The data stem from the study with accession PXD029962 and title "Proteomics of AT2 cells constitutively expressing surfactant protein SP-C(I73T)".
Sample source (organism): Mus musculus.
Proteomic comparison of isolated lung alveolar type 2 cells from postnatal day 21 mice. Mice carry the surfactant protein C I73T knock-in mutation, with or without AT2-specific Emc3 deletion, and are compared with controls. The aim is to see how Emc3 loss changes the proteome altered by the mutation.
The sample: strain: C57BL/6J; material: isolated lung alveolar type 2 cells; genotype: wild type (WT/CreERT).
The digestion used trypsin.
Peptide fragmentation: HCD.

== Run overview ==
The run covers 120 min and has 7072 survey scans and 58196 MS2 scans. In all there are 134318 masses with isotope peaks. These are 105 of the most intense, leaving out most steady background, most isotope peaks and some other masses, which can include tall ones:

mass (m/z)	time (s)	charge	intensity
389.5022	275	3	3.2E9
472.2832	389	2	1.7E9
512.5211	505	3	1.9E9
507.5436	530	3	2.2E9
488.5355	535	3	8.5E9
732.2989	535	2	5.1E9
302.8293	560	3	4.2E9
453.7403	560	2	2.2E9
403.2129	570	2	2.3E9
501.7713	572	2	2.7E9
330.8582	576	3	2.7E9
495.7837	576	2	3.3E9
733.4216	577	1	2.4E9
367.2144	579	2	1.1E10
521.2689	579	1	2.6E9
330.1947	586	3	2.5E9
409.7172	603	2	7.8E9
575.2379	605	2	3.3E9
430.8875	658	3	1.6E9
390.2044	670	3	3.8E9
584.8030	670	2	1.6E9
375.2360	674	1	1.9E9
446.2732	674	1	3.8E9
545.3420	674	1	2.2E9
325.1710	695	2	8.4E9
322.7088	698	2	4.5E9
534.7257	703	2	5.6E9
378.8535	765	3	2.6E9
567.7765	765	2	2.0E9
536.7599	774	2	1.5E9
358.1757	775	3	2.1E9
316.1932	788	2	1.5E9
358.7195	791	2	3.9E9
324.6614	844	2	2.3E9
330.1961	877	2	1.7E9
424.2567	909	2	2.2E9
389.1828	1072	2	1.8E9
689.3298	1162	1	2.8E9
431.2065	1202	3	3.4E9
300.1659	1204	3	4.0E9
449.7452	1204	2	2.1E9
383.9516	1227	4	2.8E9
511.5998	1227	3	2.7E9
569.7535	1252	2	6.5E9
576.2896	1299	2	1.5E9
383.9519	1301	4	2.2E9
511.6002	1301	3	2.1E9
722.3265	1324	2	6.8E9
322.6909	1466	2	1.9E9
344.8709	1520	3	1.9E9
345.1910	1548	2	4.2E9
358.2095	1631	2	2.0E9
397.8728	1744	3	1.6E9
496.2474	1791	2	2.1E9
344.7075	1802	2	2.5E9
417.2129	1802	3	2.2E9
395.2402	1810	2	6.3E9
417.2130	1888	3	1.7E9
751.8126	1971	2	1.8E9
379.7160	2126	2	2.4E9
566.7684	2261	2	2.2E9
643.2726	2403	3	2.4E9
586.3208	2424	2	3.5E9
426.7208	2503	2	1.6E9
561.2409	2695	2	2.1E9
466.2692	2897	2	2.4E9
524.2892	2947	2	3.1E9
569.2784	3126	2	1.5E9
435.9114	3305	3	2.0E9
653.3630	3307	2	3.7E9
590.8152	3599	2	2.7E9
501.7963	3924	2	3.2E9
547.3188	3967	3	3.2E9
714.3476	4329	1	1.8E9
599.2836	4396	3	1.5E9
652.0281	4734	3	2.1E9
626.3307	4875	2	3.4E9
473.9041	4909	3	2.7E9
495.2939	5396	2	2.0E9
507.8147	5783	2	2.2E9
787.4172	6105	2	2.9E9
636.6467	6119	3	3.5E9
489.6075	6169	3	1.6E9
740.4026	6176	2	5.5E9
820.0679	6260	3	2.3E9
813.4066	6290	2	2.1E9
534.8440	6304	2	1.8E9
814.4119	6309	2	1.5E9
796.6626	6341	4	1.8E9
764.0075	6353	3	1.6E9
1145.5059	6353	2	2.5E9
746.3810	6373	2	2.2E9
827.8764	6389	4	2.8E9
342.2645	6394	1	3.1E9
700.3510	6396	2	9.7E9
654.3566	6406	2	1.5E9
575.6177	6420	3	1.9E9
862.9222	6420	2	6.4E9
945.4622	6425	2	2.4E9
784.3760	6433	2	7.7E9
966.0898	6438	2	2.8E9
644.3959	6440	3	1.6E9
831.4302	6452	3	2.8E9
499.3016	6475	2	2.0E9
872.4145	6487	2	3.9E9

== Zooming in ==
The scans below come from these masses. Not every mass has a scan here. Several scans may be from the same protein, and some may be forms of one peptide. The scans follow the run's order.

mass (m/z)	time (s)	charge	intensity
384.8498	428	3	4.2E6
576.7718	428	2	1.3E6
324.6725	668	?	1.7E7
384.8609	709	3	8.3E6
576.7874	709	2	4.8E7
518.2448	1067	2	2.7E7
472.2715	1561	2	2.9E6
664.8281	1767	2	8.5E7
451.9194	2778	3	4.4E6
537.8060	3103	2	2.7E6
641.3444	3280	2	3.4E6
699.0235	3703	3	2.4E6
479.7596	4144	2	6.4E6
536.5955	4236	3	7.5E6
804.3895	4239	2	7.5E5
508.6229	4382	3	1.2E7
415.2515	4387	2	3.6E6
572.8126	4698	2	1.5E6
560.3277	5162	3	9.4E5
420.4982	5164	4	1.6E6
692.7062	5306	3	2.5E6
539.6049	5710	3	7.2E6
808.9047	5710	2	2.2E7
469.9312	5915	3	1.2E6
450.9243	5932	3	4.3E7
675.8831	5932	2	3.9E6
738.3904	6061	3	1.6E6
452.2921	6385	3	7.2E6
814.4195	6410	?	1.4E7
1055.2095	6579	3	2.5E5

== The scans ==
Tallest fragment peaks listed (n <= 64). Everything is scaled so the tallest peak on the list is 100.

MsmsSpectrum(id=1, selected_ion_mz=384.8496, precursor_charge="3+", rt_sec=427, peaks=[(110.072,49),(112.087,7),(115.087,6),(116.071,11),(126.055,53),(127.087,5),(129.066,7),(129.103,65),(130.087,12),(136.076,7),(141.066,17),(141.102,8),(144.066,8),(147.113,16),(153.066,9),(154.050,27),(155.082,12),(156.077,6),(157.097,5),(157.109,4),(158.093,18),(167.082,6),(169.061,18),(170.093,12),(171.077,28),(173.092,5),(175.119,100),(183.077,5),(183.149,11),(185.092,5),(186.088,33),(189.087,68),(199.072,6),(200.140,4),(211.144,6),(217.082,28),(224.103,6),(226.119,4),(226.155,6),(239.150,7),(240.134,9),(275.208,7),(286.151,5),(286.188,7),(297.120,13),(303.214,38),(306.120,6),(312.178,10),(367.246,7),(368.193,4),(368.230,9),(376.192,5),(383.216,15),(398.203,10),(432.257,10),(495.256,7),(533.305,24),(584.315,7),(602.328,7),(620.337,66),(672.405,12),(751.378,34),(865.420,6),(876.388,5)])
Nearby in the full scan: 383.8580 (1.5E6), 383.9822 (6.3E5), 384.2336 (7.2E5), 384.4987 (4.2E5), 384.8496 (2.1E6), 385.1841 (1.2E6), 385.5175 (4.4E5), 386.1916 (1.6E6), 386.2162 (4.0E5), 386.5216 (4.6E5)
Candidate: SEANMSTEKR, 99%
Source protein: SAFB-like transcription modulator (Sltm, Q8CH25)
Fragment matches: {"175.119": "y1+", "189.087": "a2+", "620.337": "y5+", "303.214": "y2+", "751.378": "y6+", "186.088": "int. AN", "217.082": "b2+", "533.305": "y4+", "158.093": "y1-NH3+", "432.257": "y3+", "286.188": "y2-NH3+", "602.328": "y5-H2O+", "112.087": "Imm-R-NH3", "865.420": "y7+", "199.072": "b2-H2O+", "376.192": "y6++", "157.109": "y1-H2O+"}

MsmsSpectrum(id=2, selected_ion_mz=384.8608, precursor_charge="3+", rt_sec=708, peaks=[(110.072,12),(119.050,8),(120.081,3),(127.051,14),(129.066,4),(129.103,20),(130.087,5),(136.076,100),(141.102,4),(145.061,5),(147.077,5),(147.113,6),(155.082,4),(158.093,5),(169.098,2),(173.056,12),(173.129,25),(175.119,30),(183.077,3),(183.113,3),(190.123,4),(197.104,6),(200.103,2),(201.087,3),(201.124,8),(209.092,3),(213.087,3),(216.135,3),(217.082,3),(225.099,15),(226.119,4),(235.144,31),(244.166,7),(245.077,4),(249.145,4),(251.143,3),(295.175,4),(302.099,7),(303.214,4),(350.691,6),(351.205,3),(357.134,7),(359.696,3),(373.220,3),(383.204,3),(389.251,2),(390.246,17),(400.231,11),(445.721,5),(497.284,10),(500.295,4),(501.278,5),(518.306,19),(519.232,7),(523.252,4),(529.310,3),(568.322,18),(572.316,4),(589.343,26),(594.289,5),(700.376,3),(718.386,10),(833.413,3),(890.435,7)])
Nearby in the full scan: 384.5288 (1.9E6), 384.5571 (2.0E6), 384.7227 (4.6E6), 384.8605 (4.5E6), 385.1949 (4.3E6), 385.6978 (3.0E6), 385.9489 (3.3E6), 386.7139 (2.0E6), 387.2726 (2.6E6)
Candidate: YVGDEAQSKR, 99%
Source protein: Actin, cytoplasmic 2 (Actg1, P63260) (or a close relative)
Fragment matches: {"136.076": "Imm-Y", "235.144": "a2+", "175.119": "y1+", "589.343": "y5+", "518.306": "y4+", "390.246": "y3+", "173.056": "int. GD", "718.386": "y6+", "890.435": "y8+", "302.099": "int. GDE", "350.691": "y6-H2O++", "445.721": "y8++", "145.061": "int. GD-CO", "501.278": "y4-NH3+", "158.093": "y1-NH3+", "303.214": "y2+", "572.316": "y5-NH3+", "245.077": "int. DE", "295.175": "y5++", "500.295": "y4-H2O+", "183.077": "int. EA-H2O", "251.143": "y4-NH3++", "700.376": "y6-H2O+", "216.135": "int. SK", "217.082": "int. DE-CO", "373.220": "y3-NH3+", "833.413": "y7+", "201.087": "int. EA", "359.696": "y6++", "200.103": "int. AQ"}

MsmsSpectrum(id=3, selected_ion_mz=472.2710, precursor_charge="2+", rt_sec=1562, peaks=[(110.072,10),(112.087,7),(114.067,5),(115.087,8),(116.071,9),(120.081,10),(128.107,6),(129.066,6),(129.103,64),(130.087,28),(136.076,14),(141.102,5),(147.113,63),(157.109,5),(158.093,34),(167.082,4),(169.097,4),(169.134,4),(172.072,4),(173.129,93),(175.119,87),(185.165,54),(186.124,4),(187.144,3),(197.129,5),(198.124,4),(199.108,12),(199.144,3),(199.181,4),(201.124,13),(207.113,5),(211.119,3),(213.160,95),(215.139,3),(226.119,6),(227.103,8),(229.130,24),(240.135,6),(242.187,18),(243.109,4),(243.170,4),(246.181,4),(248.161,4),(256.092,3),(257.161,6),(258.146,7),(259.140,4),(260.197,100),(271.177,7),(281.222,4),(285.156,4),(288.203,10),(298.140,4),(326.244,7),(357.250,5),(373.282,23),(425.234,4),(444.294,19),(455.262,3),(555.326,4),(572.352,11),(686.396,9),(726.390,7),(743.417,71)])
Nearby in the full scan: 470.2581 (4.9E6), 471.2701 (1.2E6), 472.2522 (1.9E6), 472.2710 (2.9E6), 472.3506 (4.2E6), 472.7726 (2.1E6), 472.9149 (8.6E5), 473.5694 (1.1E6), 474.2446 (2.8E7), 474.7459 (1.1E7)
Candidate: SLGNQGVIR, 99%
Source protein: SH2 domain-containing protein 4A (Sh2d4a, Q9D7V1)
Fragment matches: {"173.129": "a2+", "175.119": "y1+", "743.417": "y7+", "158.093": "y1-NH3+", "444.294": "y4+", "201.124": "b2+", "572.352": "y5+", "288.203": "y2+", "686.396": "y6+", "726.390": "y7-NH3+", "258.146": "b3+", "112.087": "Imm-R-NH3", "271.177": "y2-NH3+", "240.135": "b3-H2O+", "157.109": "y1-H2O+", "555.326": "y5-NH3+", "285.156": "int. LGN"}

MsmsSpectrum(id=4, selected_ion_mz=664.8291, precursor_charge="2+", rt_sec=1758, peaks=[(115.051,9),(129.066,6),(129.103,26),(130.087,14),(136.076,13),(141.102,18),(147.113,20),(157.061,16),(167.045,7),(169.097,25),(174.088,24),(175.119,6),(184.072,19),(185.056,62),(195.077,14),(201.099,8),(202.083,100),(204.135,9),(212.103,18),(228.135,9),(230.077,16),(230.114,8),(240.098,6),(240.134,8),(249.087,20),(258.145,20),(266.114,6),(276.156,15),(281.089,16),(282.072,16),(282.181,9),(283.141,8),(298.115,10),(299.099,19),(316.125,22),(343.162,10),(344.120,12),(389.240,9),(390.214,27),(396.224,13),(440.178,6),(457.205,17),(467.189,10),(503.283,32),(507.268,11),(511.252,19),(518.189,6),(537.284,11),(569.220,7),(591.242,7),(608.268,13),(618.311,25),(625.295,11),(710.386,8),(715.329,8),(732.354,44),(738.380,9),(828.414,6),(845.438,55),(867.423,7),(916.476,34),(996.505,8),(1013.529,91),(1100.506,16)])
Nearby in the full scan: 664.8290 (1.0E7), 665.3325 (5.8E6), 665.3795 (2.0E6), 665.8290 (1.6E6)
Candidate: NSNPALNDNLEK, 99%
Source protein: Chloride intracellular channel protein 1 (Clic1, Q9Z1Q5)
Fragment matches: {"202.083": "b2+", "1013.529": "y9+", "185.056": "b2-NH3+", "845.438": "y7+", "732.354": "y6+", "916.476": "y8+", "503.283": "y4+", "129.103": "y1-H2O+", "169.097": "int. PA", "618.311": "y5+", "174.088": "a2+", "316.125": "b3+", "147.113": "y1+", "258.145": "y2-H2O+", "511.252": "int. PALND", "299.099": "b3-NH3+", "184.072": "b2-H2O+", "141.102": "int. PA-CO", "212.103": "int. NP", "457.205": "int. LNDN", "230.077": "int. ND", "276.156": "y2+", "130.087": "y1-NH3+", "396.224": "int. NPAL", "344.120": "int. NDN", "507.268": "y9++", "625.295": "int. PALNDN", "298.115": "b3-H2O+", "467.189": "b5-NH3+", "343.162": "int. LND", "389.240": "y3+", "228.135": "int. LN", "282.181": "int. PAL", "715.329": "y6-NH3+", "996.505": "y9-NH3+", "283.141": "int. NPA", "828.414": "y7-NH3+"}

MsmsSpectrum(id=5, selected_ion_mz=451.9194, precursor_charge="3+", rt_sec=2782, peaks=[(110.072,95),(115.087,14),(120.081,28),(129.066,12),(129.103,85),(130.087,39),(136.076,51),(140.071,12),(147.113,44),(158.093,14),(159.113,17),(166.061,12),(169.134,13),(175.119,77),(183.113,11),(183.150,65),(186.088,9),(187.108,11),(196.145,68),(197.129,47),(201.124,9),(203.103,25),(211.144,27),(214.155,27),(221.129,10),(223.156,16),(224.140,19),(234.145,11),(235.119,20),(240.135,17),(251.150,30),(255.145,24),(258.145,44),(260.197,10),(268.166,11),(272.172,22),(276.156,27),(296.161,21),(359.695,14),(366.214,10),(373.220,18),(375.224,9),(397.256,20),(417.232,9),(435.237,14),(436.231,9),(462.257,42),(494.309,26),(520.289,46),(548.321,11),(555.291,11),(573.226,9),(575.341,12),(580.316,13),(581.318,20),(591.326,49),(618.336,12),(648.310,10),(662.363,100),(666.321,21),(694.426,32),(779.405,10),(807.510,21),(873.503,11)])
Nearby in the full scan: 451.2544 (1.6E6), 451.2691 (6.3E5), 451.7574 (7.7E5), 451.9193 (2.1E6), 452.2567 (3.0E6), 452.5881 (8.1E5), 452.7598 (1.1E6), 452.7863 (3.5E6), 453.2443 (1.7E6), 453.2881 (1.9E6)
Candidate: TELHGQLISVEK, 99%
Source protein: SAFB-like transcription modulator (Sltm, Q8CH25)
Fragment matches: {"110.072": "Imm-H", "129.103": "y1-H2O+", "258.145": "y2-H2O+", "147.113": "y1+", "462.257": "y4+", "130.087": "y1-NH3+", "276.156": "y2+", "203.103": "a2+", "666.321": "b6+", "618.336": "y11-NH3++", "575.341": "y5+", "873.503": "y8+", "648.310": "b6-H2O+", "779.405": "b7+", "436.231": "int. LHGQ", "375.224": "y3+"}

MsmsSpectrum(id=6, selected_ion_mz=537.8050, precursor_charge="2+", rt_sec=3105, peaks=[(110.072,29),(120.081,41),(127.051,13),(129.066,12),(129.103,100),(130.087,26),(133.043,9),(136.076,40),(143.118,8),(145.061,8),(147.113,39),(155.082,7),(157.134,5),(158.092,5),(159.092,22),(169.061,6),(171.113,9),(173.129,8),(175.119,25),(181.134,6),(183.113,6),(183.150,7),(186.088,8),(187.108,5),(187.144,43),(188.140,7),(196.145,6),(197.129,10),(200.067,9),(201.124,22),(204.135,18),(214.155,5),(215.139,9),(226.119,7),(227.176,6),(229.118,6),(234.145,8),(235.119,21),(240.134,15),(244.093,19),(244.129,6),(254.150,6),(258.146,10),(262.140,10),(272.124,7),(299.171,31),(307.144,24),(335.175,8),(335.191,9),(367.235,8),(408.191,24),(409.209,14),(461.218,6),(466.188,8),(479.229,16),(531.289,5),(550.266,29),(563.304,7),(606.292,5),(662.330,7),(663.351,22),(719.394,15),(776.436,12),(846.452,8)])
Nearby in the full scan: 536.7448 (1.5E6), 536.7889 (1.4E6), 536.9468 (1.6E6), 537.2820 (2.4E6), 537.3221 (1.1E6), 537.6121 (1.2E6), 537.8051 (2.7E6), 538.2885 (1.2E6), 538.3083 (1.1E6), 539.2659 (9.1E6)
Candidate: LGQLLAATC[Carbamidomethyl]K, 99%
Source protein: Integrator complex subunit 8 (Ints8, Q80V86)
Fragment matches: {"129.103": "y1-H2O+", "147.113": "y1+", "299.171": "b3+", "550.266": "y5+", "130.087": "y1-NH3+", "307.144": "y2+", "408.191": "y3+", "663.351": "y6+", "479.229": "y4+", "776.436": "y7+", "133.043": "Imm-C(cam)", "171.113": "b2+", "143.118": "a2+", "226.119": "int. AAT-H2O", "244.129": "int. AAT", "461.218": "y4-H2O+"}

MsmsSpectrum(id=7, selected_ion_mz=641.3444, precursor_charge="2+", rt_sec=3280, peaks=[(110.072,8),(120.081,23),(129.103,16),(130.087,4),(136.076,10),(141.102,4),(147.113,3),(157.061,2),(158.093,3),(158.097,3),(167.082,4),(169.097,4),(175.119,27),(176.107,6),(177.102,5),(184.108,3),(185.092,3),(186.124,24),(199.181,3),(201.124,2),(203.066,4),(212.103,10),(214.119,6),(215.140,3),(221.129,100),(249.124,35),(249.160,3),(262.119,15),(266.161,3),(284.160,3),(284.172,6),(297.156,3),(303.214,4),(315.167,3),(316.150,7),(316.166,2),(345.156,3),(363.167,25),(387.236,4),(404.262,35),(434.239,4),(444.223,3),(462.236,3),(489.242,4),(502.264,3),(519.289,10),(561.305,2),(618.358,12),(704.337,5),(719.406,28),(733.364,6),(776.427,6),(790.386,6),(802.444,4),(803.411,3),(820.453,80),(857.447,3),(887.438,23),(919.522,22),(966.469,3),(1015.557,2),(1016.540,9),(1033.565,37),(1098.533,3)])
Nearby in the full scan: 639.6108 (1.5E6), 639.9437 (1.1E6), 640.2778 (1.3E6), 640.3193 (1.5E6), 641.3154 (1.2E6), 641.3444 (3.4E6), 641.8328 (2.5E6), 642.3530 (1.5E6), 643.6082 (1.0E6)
Candidate: TFNVTTVDTKR, 99%
Source protein: Chloride intracellular channel protein 1 (Clic1, Q9Z1Q5)
Fragment matches: {"221.129": "a2+", "820.453": "y7+", "1033.565": "y9+", "404.262": "y3+", "249.124": "b2+", "719.406": "y6+", "175.119": "y1+", "363.167": "b3+", "186.124": "int. NV-CO", "120.081": "Imm-F", "919.522": "y8+", "262.119": "int. FN", "618.358": "y5+", "519.289": "y4+", "1016.540": "y9-NH3+", "316.150": "int. TVD", "214.119": "int. NV", "387.236": "y3-NH3+", "802.444": "y7-H2O+", "434.239": "a4+", "303.214": "y2+", "462.236": "b4+", "502.264": "y4-NH3+", "158.093": "y1-NH3+", "315.167": "int. NVT", "444.223": "b4-H2O+", "297.156": "int. NVT-H2O", "345.156": "b3-H2O+", "201.124": "int. VT", "1015.557": "y9-H2O+"}

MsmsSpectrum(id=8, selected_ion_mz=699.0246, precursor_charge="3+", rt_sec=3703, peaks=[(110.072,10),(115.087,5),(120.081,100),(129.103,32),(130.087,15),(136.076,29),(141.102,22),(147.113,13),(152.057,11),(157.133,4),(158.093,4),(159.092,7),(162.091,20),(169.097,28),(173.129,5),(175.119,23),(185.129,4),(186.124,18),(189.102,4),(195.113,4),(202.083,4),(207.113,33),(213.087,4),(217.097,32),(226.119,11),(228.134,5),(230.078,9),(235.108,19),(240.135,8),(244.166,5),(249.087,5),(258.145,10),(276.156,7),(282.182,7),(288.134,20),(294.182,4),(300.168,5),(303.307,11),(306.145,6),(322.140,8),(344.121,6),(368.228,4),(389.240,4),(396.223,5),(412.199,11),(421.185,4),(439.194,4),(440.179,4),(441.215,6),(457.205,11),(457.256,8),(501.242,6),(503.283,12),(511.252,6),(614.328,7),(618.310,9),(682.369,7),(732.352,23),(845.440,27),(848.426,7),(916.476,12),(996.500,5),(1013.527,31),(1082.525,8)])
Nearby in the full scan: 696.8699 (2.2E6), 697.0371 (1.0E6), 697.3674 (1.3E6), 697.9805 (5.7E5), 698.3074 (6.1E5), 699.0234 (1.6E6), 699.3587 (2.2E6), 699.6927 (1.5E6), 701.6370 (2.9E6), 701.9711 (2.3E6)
Relative to scan 4, the neutral mass is about 766.41 Da heavier. The peaks in common include scan 4's y2+, y3+, y4+, y5+, y6+, y7+, y8+ and y9+. Moved by the same mass: scan 4's b3+ to 1082.525 (b9+ here).
Candidate: FSAYIK[Carbamidomethyl]NSNPALNDNLEK, 65%
Source protein: Chloride intracellular channel protein 1 (Clic1, Q9Z1Q5), if the peptide is right
Fragment matches: {"120.081": "Imm-F", "207.113": "a2+", "129.103": "y1-H2O+", "217.097": "b2-H2O+", "1013.527": "y9+", "136.076": "Imm-Y", "169.097": "int. PA", "845.440": "y7+", "732.352": "y6+", "141.102": "int. PA-CO", "288.134": "b3-H2O+", "235.108": "b2+", "130.087": "y1-NH3+", "147.113": "y1+", "503.283": "y4+", "916.476": "y8+", "457.205": "int. LNDN", "258.145": "y2-H2O+", "230.078": "int. ND", "618.310": "y5+", "322.140": "int. SAY", "1082.525": "b9+", "276.156": "y2+", "282.182": "int. PAL", "306.145": "b3+", "511.252": "int. PALND", "501.242": "int. K[Carbamidomethyl]NSN", "344.121": "int. NDN", "228.134": "int. LN", "300.168": "int. K[Carbamidomethyl]N", "996.500": "y9-NH3+", "396.223": "int. NPAL", "157.133": "int. AL-CO", "202.083": "int. NS", "185.129": "int. AL", "389.240": "y3+"}

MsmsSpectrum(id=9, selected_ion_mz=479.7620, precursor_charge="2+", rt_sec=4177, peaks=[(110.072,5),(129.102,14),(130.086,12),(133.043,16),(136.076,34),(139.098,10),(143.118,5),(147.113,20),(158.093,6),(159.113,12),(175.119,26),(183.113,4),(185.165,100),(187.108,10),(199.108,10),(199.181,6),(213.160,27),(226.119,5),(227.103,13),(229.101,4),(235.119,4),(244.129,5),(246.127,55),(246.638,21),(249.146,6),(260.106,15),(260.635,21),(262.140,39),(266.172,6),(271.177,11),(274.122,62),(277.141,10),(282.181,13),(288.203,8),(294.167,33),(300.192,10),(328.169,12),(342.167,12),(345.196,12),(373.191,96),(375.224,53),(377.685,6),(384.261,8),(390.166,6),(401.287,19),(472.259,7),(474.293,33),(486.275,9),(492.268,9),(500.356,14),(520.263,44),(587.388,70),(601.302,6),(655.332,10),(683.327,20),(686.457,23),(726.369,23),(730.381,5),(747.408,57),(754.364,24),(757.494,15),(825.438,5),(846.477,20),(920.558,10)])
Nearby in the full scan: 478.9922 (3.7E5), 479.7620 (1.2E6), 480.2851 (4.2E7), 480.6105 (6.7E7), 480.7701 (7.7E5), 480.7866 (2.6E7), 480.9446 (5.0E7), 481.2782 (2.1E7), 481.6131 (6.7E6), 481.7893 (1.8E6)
Candidate: no confident match
Several fragments fit a peptide of similar m/z: RHPEYAVSVLLR, 3+, precursor 480.61. Ions: y1+ 175.119, y2+ 288.203, b2+ 294.167, y3+ 401.287, y4+ 500.356, b4+ 520.263, y5+ 587.388, b5+ 683.327, y6+ 686.457, b6+ 754.364, y7+ 757.494, y8+ 920.558

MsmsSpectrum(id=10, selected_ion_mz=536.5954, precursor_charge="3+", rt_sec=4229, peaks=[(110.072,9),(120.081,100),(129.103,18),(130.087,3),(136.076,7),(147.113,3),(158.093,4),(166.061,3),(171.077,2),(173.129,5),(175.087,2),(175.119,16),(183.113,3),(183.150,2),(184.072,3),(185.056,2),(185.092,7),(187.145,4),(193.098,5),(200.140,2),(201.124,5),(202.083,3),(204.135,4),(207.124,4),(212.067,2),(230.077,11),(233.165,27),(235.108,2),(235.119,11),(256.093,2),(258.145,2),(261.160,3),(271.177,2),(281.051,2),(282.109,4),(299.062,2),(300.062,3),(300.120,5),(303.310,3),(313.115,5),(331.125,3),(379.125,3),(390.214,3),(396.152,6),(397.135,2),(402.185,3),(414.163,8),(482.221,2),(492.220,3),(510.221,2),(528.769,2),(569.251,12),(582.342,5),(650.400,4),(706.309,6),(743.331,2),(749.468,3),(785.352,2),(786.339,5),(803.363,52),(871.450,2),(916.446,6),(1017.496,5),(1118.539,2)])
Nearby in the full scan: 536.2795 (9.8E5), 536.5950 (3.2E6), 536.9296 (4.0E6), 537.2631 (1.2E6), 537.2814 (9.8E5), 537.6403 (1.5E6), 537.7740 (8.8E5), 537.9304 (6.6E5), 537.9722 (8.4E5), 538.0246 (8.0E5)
Candidate: FLNDTTLPHSC[Carbamidomethyl]FR, 99%
Source protein: Unconventional myosin-Ib (Myo1b, P46735)
Fragment matches: {"120.081": "Imm-F", "803.363": "y6+", "233.165": "a2+", "175.119": "y1+", "569.251": "y4+", "230.077": "int. ND", "235.119": "int. PH", "110.072": "Imm-H", "916.446": "y7+", "706.309": "y5+", "313.115": "int. NDT-H2O", "786.339": "y6-NH3+", "1017.496": "y8+", "158.093": "y1-NH3+", "207.124": "int. PH-CO", "261.160": "b2+", "202.083": "int. ND-CO", "331.125": "int. NDT", "402.185": "y6++", "785.352": "y6-H2O+", "482.221": "y3+", "1118.539": "y9+"}

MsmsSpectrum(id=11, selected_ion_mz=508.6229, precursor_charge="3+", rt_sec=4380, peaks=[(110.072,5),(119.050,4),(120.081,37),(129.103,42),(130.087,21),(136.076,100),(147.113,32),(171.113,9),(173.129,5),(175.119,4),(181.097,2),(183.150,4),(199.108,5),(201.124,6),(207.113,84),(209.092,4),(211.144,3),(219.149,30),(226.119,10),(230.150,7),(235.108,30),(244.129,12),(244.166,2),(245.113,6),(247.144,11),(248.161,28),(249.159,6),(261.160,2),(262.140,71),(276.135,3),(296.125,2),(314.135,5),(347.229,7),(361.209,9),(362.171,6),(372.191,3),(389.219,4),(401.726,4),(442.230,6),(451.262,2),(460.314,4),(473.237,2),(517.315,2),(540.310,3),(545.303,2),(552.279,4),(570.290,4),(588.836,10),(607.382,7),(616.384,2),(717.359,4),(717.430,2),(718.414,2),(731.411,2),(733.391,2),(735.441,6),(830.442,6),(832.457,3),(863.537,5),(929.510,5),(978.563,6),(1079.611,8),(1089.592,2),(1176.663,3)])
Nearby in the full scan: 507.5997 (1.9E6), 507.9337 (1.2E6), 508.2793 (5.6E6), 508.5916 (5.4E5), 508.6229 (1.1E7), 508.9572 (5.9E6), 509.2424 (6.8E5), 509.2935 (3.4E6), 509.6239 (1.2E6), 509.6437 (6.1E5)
Candidate: AYLPTDKQFLVTK, 99%
Source protein: Ubiquitin-like-conjugating enzyme ATG3 (Atg3, Q9CPX6)
Fragment matches: {"136.076": "Imm-Y", "207.113": "a2+", "129.103": "y1-H2O+", "120.081": "Imm-F", "147.113": "y1+", "235.108": "b2+", "248.161": "y2+", "130.087": "y1-NH3+", "244.129": "int. DK", "588.836": "y10++", "171.113": "int. PT-CO", "1079.611": "y9+", "347.229": "y3+", "607.382": "y5+", "230.150": "y2-H2O+", "735.441": "y6+", "978.563": "y8+", "201.124": "int. VT", "442.230": "int. PTDK", "314.135": "int. PTD", "199.108": "int. PT", "173.129": "int. VT-CO", "863.537": "y7+", "570.290": "int. PTDKQ", "460.314": "y4+", "183.150": "int. LP-CO", "389.219": "int. QFL", "717.359": "int. PTDKQF", "276.135": "int. QF", "211.144": "int. LP", "540.310": "y9++", "372.191": "int. DKQ", "1176.663": "y10+", "473.237": "int. TDKQ", "296.125": "int. PTD-H2O", "261.160": "int. FL", "718.414": "y6-NH3+", "181.097": "int. PT-H2O", "517.315": "int. KQFL", "717.430": "y6-H2O+"}

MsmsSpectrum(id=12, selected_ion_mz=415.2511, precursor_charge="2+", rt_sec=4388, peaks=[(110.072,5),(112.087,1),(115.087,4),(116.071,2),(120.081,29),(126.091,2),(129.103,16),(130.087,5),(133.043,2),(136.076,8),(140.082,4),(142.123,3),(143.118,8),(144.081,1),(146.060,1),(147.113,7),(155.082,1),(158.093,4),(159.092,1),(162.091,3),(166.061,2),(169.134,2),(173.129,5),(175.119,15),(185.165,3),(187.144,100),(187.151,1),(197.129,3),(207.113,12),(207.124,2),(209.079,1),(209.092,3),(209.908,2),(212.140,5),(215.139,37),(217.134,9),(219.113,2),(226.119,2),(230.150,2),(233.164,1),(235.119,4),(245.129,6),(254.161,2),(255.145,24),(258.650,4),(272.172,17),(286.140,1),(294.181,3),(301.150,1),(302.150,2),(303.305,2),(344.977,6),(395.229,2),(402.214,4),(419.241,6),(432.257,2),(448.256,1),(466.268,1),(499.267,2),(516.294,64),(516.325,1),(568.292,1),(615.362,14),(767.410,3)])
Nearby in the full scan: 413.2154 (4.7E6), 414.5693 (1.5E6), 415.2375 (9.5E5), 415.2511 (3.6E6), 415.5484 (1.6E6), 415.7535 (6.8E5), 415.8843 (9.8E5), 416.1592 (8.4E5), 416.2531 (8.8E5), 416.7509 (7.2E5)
Candidate: TLVPFPR, 99%
Source protein: Decreased expression in renal and prostate cancer protein (Derpc, P0CG14)
Fragment matches: {"187.144": "a2+", "516.294": "y4+", "215.139": "b2+", "120.081": "Imm-F", "255.145": "y2-NH3+", "272.172": "y2+", "175.119": "y1+", "615.362": "y5+", "217.134": "int. PF-CO", "419.241": "y3+", "245.129": "int. PF", "158.093": "y1-NH3+", "402.214": "y3-NH3+", "258.650": "y4++", "197.129": "b2-H2O+", "499.267": "y4-NH3+", "254.161": "y2-H2O+", "112.087": "Imm-R-NH3"}

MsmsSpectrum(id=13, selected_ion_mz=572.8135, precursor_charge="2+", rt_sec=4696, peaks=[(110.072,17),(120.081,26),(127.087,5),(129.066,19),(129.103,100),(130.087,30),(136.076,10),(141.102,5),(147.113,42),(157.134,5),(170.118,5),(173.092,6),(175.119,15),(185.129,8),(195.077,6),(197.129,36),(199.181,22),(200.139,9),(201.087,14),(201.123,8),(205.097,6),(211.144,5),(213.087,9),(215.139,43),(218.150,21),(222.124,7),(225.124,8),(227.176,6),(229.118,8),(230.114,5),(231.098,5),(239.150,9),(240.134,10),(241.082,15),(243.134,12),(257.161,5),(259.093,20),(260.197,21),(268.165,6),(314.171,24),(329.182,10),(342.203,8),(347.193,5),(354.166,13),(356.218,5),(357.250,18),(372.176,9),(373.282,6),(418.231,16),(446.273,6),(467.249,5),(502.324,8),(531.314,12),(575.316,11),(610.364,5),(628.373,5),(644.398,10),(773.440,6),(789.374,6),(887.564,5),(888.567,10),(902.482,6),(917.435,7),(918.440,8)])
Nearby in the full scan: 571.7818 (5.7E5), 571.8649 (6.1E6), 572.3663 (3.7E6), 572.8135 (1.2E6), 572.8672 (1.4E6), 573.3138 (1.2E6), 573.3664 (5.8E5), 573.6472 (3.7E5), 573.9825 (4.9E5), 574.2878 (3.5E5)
Candidate: EIEELLAEAK, 90%
Source protein: BTB/POZ domain-containing adapter for CUL3-mediated RhoA degradation protein 3 (Kctd10, Q922M3)
Fragment matches: {"129.103": "y1-H2O+", "215.139": "a2+", "147.113": "y1+", "130.087": "y1-NH3+", "314.171": "int. LAE", "218.150": "y2+", "418.231": "y4+", "354.166": "b3-H2O+", "243.134": "b2+", "531.314": "y5+", "329.182": "y3-H2O+", "644.398": "y6+", "372.176": "b3+", "200.139": "y2-H2O+", "225.124": "b2-H2O+", "201.123": "y2-NH3+", "902.482": "y8+", "773.440": "y7+", "347.193": "y3+", "356.218": "int. ELL"}

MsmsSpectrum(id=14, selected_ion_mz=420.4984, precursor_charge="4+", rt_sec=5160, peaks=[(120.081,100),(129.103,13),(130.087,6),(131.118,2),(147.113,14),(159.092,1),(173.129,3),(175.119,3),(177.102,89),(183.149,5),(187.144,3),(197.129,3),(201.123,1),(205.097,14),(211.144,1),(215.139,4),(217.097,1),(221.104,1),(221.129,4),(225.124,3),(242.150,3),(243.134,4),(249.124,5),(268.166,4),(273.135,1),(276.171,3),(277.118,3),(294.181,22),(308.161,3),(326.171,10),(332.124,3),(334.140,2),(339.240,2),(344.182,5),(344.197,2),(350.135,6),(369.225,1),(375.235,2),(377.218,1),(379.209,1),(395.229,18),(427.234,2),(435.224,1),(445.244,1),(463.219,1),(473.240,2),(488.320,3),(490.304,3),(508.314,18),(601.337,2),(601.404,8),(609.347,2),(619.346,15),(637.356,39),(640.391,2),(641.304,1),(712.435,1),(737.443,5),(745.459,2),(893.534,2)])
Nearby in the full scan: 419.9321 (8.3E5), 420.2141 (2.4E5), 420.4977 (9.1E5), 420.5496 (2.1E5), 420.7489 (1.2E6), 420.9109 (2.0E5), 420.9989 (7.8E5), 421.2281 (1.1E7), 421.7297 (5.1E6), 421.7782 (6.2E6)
Candidate: FSDLIPIGVPHRVTK, 90%
Source protein: Cytochrome P450 2B10 (Cyp2b10, P12791)
Fragment matches: {"120.081": "Imm-F", "147.113": "y1+", "129.103": "y1-H2O+", "130.087": "y1-NH3+", "350.135": "b3+", "737.443": "y6+", "268.166": "int. PIG", "332.124": "b3-H2O+", "893.534": "y8+", "640.391": "y5+", "369.225": "y6++", "463.219": "b4+", "217.097": "b2-H2O+", "435.224": "a4+"}
Probable second peptide in the scan: GFELTFK, 2+, precursor 421.23. Ions: b2+ 205.097, y2+ 294.181, b3+ 334.140, y3+ 395.229, y4+ 508.314, y5+ 637.356

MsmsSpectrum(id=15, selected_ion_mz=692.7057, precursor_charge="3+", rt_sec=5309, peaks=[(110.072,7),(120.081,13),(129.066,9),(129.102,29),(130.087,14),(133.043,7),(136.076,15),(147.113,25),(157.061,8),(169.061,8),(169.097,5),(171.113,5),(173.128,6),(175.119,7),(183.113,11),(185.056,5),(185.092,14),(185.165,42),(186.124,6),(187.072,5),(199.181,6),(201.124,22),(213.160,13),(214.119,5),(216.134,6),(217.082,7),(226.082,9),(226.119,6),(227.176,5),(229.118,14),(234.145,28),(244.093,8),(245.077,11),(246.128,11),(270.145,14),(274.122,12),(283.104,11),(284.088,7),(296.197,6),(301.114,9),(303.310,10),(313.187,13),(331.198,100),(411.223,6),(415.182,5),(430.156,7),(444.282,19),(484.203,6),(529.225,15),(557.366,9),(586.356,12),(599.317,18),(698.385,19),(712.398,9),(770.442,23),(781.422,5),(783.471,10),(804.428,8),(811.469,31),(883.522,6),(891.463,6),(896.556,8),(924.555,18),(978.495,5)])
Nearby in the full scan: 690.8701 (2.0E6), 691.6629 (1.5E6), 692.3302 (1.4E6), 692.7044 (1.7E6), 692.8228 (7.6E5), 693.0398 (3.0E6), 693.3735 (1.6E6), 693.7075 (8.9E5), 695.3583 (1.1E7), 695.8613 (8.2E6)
Candidate: IVDDRVILSSSSSC[Carbamidomethyl]LLPSK, 99%
Source protein: Lambda-crystallin homolog (Cryl1, Q99KP3)
Fragment matches: {"331.198": "y3+", "185.165": "a2+", "811.469": "b7+", "129.102": "y1-H2O+", "234.145": "y2+", "147.113": "y1+", "201.124": "int. LS", "444.282": "y4+", "698.385": "b6+", "599.317": "b5+", "924.555": "b8+", "185.092": "int. PS", "130.087": "y1-NH3+", "313.187": "y3-H2O+", "213.160": "b2+", "274.122": "int. C[Carbamidomethyl]L", "246.128": "int. C[Carbamidomethyl]L-CO", "183.113": "int. LS-H2O", "783.471": "a7+", "557.366": "y5+", "804.428": "y7+", "896.556": "a8+", "133.043": "Imm-C(cam)", "173.128": "int. LS-CO", "199.181": "int. IL-CO", "216.134": "y2-H2O+", "891.463": "y8+", "227.176": "int. IL", "978.495": "y9+"}

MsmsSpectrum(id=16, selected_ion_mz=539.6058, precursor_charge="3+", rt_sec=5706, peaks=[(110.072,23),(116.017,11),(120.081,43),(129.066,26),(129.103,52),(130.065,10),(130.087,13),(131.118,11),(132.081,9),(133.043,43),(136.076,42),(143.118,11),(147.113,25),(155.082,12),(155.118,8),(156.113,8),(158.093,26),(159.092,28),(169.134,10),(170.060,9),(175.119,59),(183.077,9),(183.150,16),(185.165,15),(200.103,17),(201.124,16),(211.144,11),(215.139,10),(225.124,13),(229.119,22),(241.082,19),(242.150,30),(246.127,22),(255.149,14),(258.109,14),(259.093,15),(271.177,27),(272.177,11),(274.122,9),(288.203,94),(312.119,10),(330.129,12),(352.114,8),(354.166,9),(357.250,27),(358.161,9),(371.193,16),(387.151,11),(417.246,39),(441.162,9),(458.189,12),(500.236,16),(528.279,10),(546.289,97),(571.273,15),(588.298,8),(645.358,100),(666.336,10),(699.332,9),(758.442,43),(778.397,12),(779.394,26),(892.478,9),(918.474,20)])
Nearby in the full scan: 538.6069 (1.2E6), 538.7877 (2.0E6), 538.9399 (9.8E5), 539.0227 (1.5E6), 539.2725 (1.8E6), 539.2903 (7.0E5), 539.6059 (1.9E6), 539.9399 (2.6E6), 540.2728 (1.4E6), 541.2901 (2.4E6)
Candidate: IQEEAQC[Carbamidomethyl]LVEELR, 99%
Source protein: Cytochrome P450 2B10 (Cyp2b10, P12791)
Fragment matches: {"645.358": "y5+", "546.289": "y4+", "288.203": "y2+", "175.119": "y1+", "133.043": "Imm-C(cam)", "758.442": "y6+", "417.246": "y3+", "242.150": "b2+", "271.177": "y2-NH3+", "158.093": "y1-NH3+", "229.119": "int. VE", "246.127": "int. C[Carbamidomethyl]L-CO", "918.474": "y7+", "241.082": "int. EE-H2O", "200.103": "int. AQ", "500.236": "b4+", "371.193": "b3+", "201.124": "int. VE-CO", "259.093": "int. EE", "571.273": "b5+", "258.109": "int. QE", "225.124": "b2-NH3+", "330.129": "int. EEA", "458.189": "int. QEEA", "387.151": "int. QEE", "528.279": "y4-H2O+", "312.119": "int. EEA-H2O", "354.166": "b3-NH3+", "274.122": "int. C[Carbamidomethyl]L", "699.332": "b6+", "358.161": "int. VEE"}

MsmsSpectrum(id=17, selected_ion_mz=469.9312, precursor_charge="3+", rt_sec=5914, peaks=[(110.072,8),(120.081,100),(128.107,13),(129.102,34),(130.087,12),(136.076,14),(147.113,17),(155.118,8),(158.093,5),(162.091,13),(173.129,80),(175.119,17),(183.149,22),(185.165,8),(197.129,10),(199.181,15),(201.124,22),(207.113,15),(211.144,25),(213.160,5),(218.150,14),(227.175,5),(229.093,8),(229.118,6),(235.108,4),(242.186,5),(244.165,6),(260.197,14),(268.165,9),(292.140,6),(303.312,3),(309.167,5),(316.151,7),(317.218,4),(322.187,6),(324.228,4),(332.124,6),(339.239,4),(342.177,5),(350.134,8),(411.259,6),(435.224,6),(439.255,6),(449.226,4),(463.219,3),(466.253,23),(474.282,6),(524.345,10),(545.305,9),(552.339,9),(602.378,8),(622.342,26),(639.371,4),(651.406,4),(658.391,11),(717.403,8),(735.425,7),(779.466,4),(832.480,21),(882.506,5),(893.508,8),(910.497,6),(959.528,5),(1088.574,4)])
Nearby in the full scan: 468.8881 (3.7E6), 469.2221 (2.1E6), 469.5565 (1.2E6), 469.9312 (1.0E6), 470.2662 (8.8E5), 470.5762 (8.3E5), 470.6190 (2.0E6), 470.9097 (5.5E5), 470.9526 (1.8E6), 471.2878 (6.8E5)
Relative to scan 14, this peptide measures about 271.19 Da lighter. Shared peaks include scan 14's b3+ and b4+. Moved by the same mass: scan 14's y6+ to 466.253 (y3+ here), y8+ to 622.342 (y5+ here).
Candidate: FSDLIPIGVPH[Carbamidomethyl]R, 75%
Source protein: Cytochrome P450 2B10 (Cyp2b10, P12791), if the peptide is right
Fragment matches: {"120.081": "Imm-F", "622.342": "y5+", "466.253": "y3+", "832.480": "y7+", "175.119": "y1+", "207.113": "a2+", "268.165": "int. PIG", "350.134": "b3+", "110.072": "Imm-H", "316.151": "int. SDL", "735.425": "y6+", "332.124": "b3-H2O+", "439.255": "int. DLIP", "435.224": "a4+", "158.093": "y1-NH3+", "235.108": "b2+", "449.226": "y3-NH3+", "324.228": "int. LIP", "463.219": "b4+"}

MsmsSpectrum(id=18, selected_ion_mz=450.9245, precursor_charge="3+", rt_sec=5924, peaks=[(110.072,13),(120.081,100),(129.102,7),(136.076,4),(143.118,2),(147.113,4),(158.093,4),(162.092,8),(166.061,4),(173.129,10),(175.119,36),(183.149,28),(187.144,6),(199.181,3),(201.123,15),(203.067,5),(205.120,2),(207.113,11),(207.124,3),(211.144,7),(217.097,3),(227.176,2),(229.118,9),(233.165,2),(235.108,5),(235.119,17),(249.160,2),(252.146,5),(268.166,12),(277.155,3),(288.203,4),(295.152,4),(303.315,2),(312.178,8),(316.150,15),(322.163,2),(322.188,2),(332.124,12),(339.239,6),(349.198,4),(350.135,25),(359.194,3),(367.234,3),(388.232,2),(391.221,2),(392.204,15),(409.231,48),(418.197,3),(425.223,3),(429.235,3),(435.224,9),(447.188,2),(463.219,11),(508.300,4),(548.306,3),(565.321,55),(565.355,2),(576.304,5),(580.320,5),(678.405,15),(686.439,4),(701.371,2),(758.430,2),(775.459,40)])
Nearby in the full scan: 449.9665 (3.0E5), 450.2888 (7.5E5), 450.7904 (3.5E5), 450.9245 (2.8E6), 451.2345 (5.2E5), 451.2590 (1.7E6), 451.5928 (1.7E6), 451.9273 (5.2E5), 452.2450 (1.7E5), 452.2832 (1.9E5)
Compared with scan 14, this peptide measures about 328.21 Da lighter. Shared peaks include that scan's b3+ and b4+. Shifted by that mass, divided by the ion's charge: that scan's y5+ to 312.178 (y2+ here), y6+ to 409.231 (y3+ here), y6++ to 205.120 (y3++ here), y8+ to 565.321 (y5+ here).
Candidate: FSDLIPIGVPHR, 99%
Source protein: Cytochrome P450 2B10 (Cyp2b10, P12791)
Fragment matches: {"120.081": "Imm-F", "565.321": "y5+", "409.231": "y3+", "775.459": "y7+", "175.119": "y1+", "183.149": "int. IP-CO", "350.135": "b3+", "235.119": "int. PH", "392.204": "y3-NH3+", "201.123": "int. DL-CO", "678.405": "y6+", "316.150": "int. SDL", "110.072": "Imm-H", "268.166": "int. PIG", "332.124": "b3-H2O+", "463.219": "b4+", "207.113": "a2+", "435.224": "a4+", "229.118": "int. DL", "312.178": "y2+", "211.144": "int. IP", "235.108": "b2+", "203.067": "int. SD", "576.304": "b5+", "508.300": "y4+", "158.093": "y1-NH3+", "295.152": "y2-NH3+", "199.181": "int. LI-CO", "548.306": "a5+", "217.097": "b2-H2O+", "207.124": "int. PH-CO", "429.235": "int. SDLI", "367.234": "int. PIGV", "227.176": "int. LI", "205.120": "y3++", "391.221": "y3-H2O+", "388.232": "y7++", "758.430": "y7-NH3+"}

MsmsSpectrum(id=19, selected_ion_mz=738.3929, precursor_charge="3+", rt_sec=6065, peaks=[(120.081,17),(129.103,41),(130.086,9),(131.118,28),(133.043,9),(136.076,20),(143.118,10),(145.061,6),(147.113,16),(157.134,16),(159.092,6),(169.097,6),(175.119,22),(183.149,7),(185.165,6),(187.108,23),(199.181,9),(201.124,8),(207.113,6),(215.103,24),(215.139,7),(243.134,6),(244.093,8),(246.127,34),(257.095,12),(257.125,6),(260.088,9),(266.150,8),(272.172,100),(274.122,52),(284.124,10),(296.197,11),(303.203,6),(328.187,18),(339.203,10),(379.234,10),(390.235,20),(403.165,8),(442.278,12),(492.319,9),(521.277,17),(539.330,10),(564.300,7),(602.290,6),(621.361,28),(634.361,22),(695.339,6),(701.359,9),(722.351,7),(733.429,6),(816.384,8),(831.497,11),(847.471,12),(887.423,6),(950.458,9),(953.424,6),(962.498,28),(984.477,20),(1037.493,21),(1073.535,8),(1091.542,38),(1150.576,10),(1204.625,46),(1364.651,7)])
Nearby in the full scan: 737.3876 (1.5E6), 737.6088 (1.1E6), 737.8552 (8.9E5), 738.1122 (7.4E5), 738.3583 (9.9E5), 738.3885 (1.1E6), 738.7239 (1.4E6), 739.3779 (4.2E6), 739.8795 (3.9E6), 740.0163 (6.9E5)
Candidate: AAPPALLEPLQQPADVSQDPR, 90%
Source protein: Mediator of RNA polymerase II transcription subunit 25 (Med25, Q8VCB2)
Fragment matches: {"272.172": "y2+", "175.119": "y1+", "984.477": "y9+", "701.359": "y6+", "816.384": "y7+", "887.423": "y8+", "602.290": "y5+"}
Probable second peptide in the scan: IC[Carbamidomethyl]LEDNVLMSGVK, 2+, precursor 739.38. Ions: y1+ 147.113, b2+ 274.122, y3+ 303.203, y4+ 390.235, y5+ 521.277, y6+ 634.361, y7+ 733.429, y8+ 847.471, y9+ 962.498, y10+ 1091.542, y11+ 1204.625, y12+ 1364.651

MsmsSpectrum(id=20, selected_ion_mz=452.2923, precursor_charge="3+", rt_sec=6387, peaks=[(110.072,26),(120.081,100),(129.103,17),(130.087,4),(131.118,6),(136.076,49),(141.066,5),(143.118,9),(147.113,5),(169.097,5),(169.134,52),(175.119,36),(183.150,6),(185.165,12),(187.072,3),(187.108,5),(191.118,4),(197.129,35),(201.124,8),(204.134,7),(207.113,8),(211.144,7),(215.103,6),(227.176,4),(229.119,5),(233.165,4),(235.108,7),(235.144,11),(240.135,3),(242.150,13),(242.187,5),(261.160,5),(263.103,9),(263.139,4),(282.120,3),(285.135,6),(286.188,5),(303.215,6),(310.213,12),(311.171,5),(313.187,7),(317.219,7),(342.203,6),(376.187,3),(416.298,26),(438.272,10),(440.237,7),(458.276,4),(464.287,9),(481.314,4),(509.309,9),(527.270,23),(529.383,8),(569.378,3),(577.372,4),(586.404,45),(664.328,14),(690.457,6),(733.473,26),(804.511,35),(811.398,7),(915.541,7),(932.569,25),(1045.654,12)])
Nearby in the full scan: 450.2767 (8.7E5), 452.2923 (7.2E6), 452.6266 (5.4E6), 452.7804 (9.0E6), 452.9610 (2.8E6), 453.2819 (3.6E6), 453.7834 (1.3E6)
Candidate: IPVIQAFGILKR, 99%
Source protein: Fumarate hydratase, mitochondrial (Fh, P97807)
Fragment matches: {"120.081": "Imm-F", "169.134": "int. PV-CO", "586.404": "y5+", "175.119": "y1+", "197.129": "int. PV", "804.511": "y7+", "416.298": "y3+", "733.473": "y6+", "932.569": "y8+", "242.150": "int. IQ", "1045.654": "y9+", "310.213": "b3+", "438.272": "int. PVIQ", "509.309": "int. PVIQA", "529.383": "y4+", "211.144": "b2+", "313.187": "int. IQA", "915.541": "y8-NH3+", "183.150": "a2+", "303.215": "y2+", "286.188": "y2-NH3+", "242.187": "int. LK", "458.276": "y8-NH3++", "227.176": "int. IL", "569.378": "y5-NH3+"}

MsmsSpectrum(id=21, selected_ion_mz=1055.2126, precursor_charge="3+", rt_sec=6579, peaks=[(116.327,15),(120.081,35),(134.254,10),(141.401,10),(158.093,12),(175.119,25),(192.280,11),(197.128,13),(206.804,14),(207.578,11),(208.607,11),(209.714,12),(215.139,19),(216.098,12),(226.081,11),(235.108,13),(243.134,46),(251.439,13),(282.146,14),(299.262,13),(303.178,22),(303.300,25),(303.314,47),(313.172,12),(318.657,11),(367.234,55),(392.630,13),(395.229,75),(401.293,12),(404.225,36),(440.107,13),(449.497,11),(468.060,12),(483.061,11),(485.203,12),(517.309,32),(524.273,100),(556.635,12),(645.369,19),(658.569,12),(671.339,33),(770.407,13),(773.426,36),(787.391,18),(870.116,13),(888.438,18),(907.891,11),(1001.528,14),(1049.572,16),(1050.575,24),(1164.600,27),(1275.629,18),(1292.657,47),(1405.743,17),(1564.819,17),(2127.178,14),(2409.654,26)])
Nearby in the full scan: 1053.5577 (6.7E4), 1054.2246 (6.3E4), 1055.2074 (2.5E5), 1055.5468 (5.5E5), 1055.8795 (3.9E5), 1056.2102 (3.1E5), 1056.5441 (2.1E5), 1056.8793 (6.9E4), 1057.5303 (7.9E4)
Candidate: [Gln->pyro-Glu]-QGLLEFVDITATNNTSAIQDYLQQLTGAR, 90%
Source protein: Glutaredoxin-1 (Glrx, Q9QUH0)
Fragment matches: {"524.273": "b5+", "395.229": "b4+", "367.234": "a4+", "1292.657": "y11+", "243.134": "int. LE", "773.426": "y7+", "404.225": "y4+", "120.081": "Imm-F", "671.339": "b6+", "517.309": "y5+", "1164.600": "y10+", "175.119": "y1+", "303.178": "y3+", "645.369": "y6+", "215.139": "int. IT", "1275.629": "y11-NH3+", "1405.743": "y12+", "1049.572": "y9+", "282.146": "b3+", "770.407": "b7+", "197.128": "int. IT-H2O", "158.093": "y1-NH3+", "216.098": "int. TN"}

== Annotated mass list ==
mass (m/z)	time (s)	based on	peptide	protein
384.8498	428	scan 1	SEANMSTEKR	Sltm
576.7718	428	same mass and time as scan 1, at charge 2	SEANMSTEKR	Sltm
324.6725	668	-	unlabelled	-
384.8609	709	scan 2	YVGDEAQSKR	Actg1 (or a close relative)
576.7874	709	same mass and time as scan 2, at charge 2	YVGDEAQSKR	Actg1 (or a close relative)
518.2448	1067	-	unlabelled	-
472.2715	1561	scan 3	SLGNQGVIR	Sh2d4a
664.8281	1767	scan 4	NSNPALNDNLEK	Clic1
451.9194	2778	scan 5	TELHGQLISVEK	Sltm
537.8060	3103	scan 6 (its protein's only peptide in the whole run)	LGQLLAATC[Carbamidomethyl]K	Ints8 (rests on one peptide)
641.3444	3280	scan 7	TFNVTTVDTKR	Clic1
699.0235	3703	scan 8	FSAYIK[Carbamidomethyl]NSNPALNDNLEK (uncertain)	Clic1, if the peptide is right
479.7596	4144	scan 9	unlabelled	-
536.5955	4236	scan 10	FLNDTTLPHSC[Carbamidomethyl]FR	Myo1b
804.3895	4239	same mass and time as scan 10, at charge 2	FLNDTTLPHSC[Carbamidomethyl]FR	Myo1b
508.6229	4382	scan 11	AYLPTDKQFLVTK	Atg3
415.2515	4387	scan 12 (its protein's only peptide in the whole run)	TLVPFPR	Derpc (rests on one peptide)
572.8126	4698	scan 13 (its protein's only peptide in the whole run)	EIEELLAEAK	Kctd10 (rests on one peptide)
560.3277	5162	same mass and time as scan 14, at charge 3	FSDLIPIGVPHRVTK	Cyp2b10
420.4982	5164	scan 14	FSDLIPIGVPHRVTK	Cyp2b10
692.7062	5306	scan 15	IVDDRVILSSSSSC[Carbamidomethyl]LLPSK	Cryl1
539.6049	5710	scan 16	IQEEAQC[Carbamidomethyl]LVEELR	Cyp2b10
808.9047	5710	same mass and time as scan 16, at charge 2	IQEEAQC[Carbamidomethyl]LVEELR	Cyp2b10
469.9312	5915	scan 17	FSDLIPIGVPH[Carbamidomethyl]R (uncertain)	Cyp2b10, if the peptide is right
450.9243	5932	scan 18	FSDLIPIGVPHR	Cyp2b10
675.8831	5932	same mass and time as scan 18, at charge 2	FSDLIPIGVPHR	Cyp2b10
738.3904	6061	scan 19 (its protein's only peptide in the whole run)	AAPPALLEPLQQPADVSQDPR	Med25 (rests on one peptide)
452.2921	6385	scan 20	IPVIQAFGILKR	Fh
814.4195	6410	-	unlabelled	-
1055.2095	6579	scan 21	[Gln->pyro-Glu]-QGLLEFVDITATNNTSAIQDYLQQLTGAR	Glrx

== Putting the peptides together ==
- Scans 1 and 5: 2 peptides of SAFB-like transcription modulator (Sltm, Q8CH25). These scans cover residues 448-459 and 882-891 of its 1031 residues.
- Scans 4 and 7: 2 peptides of Chloride intracellular channel protein 1 (Clic1, Q9Z1Q5). These scans cover residues 40-50 and 120-131 of its 241 residues. Scan 8 may belong here too.
- Scans 14, 16 and 18: 3 peptides of Cytochrome P450 2B10 (Cyp2b10, P12791). These scans cover residues 146-158 and 359-373 of its 500 residues. Scan 17 may belong here too.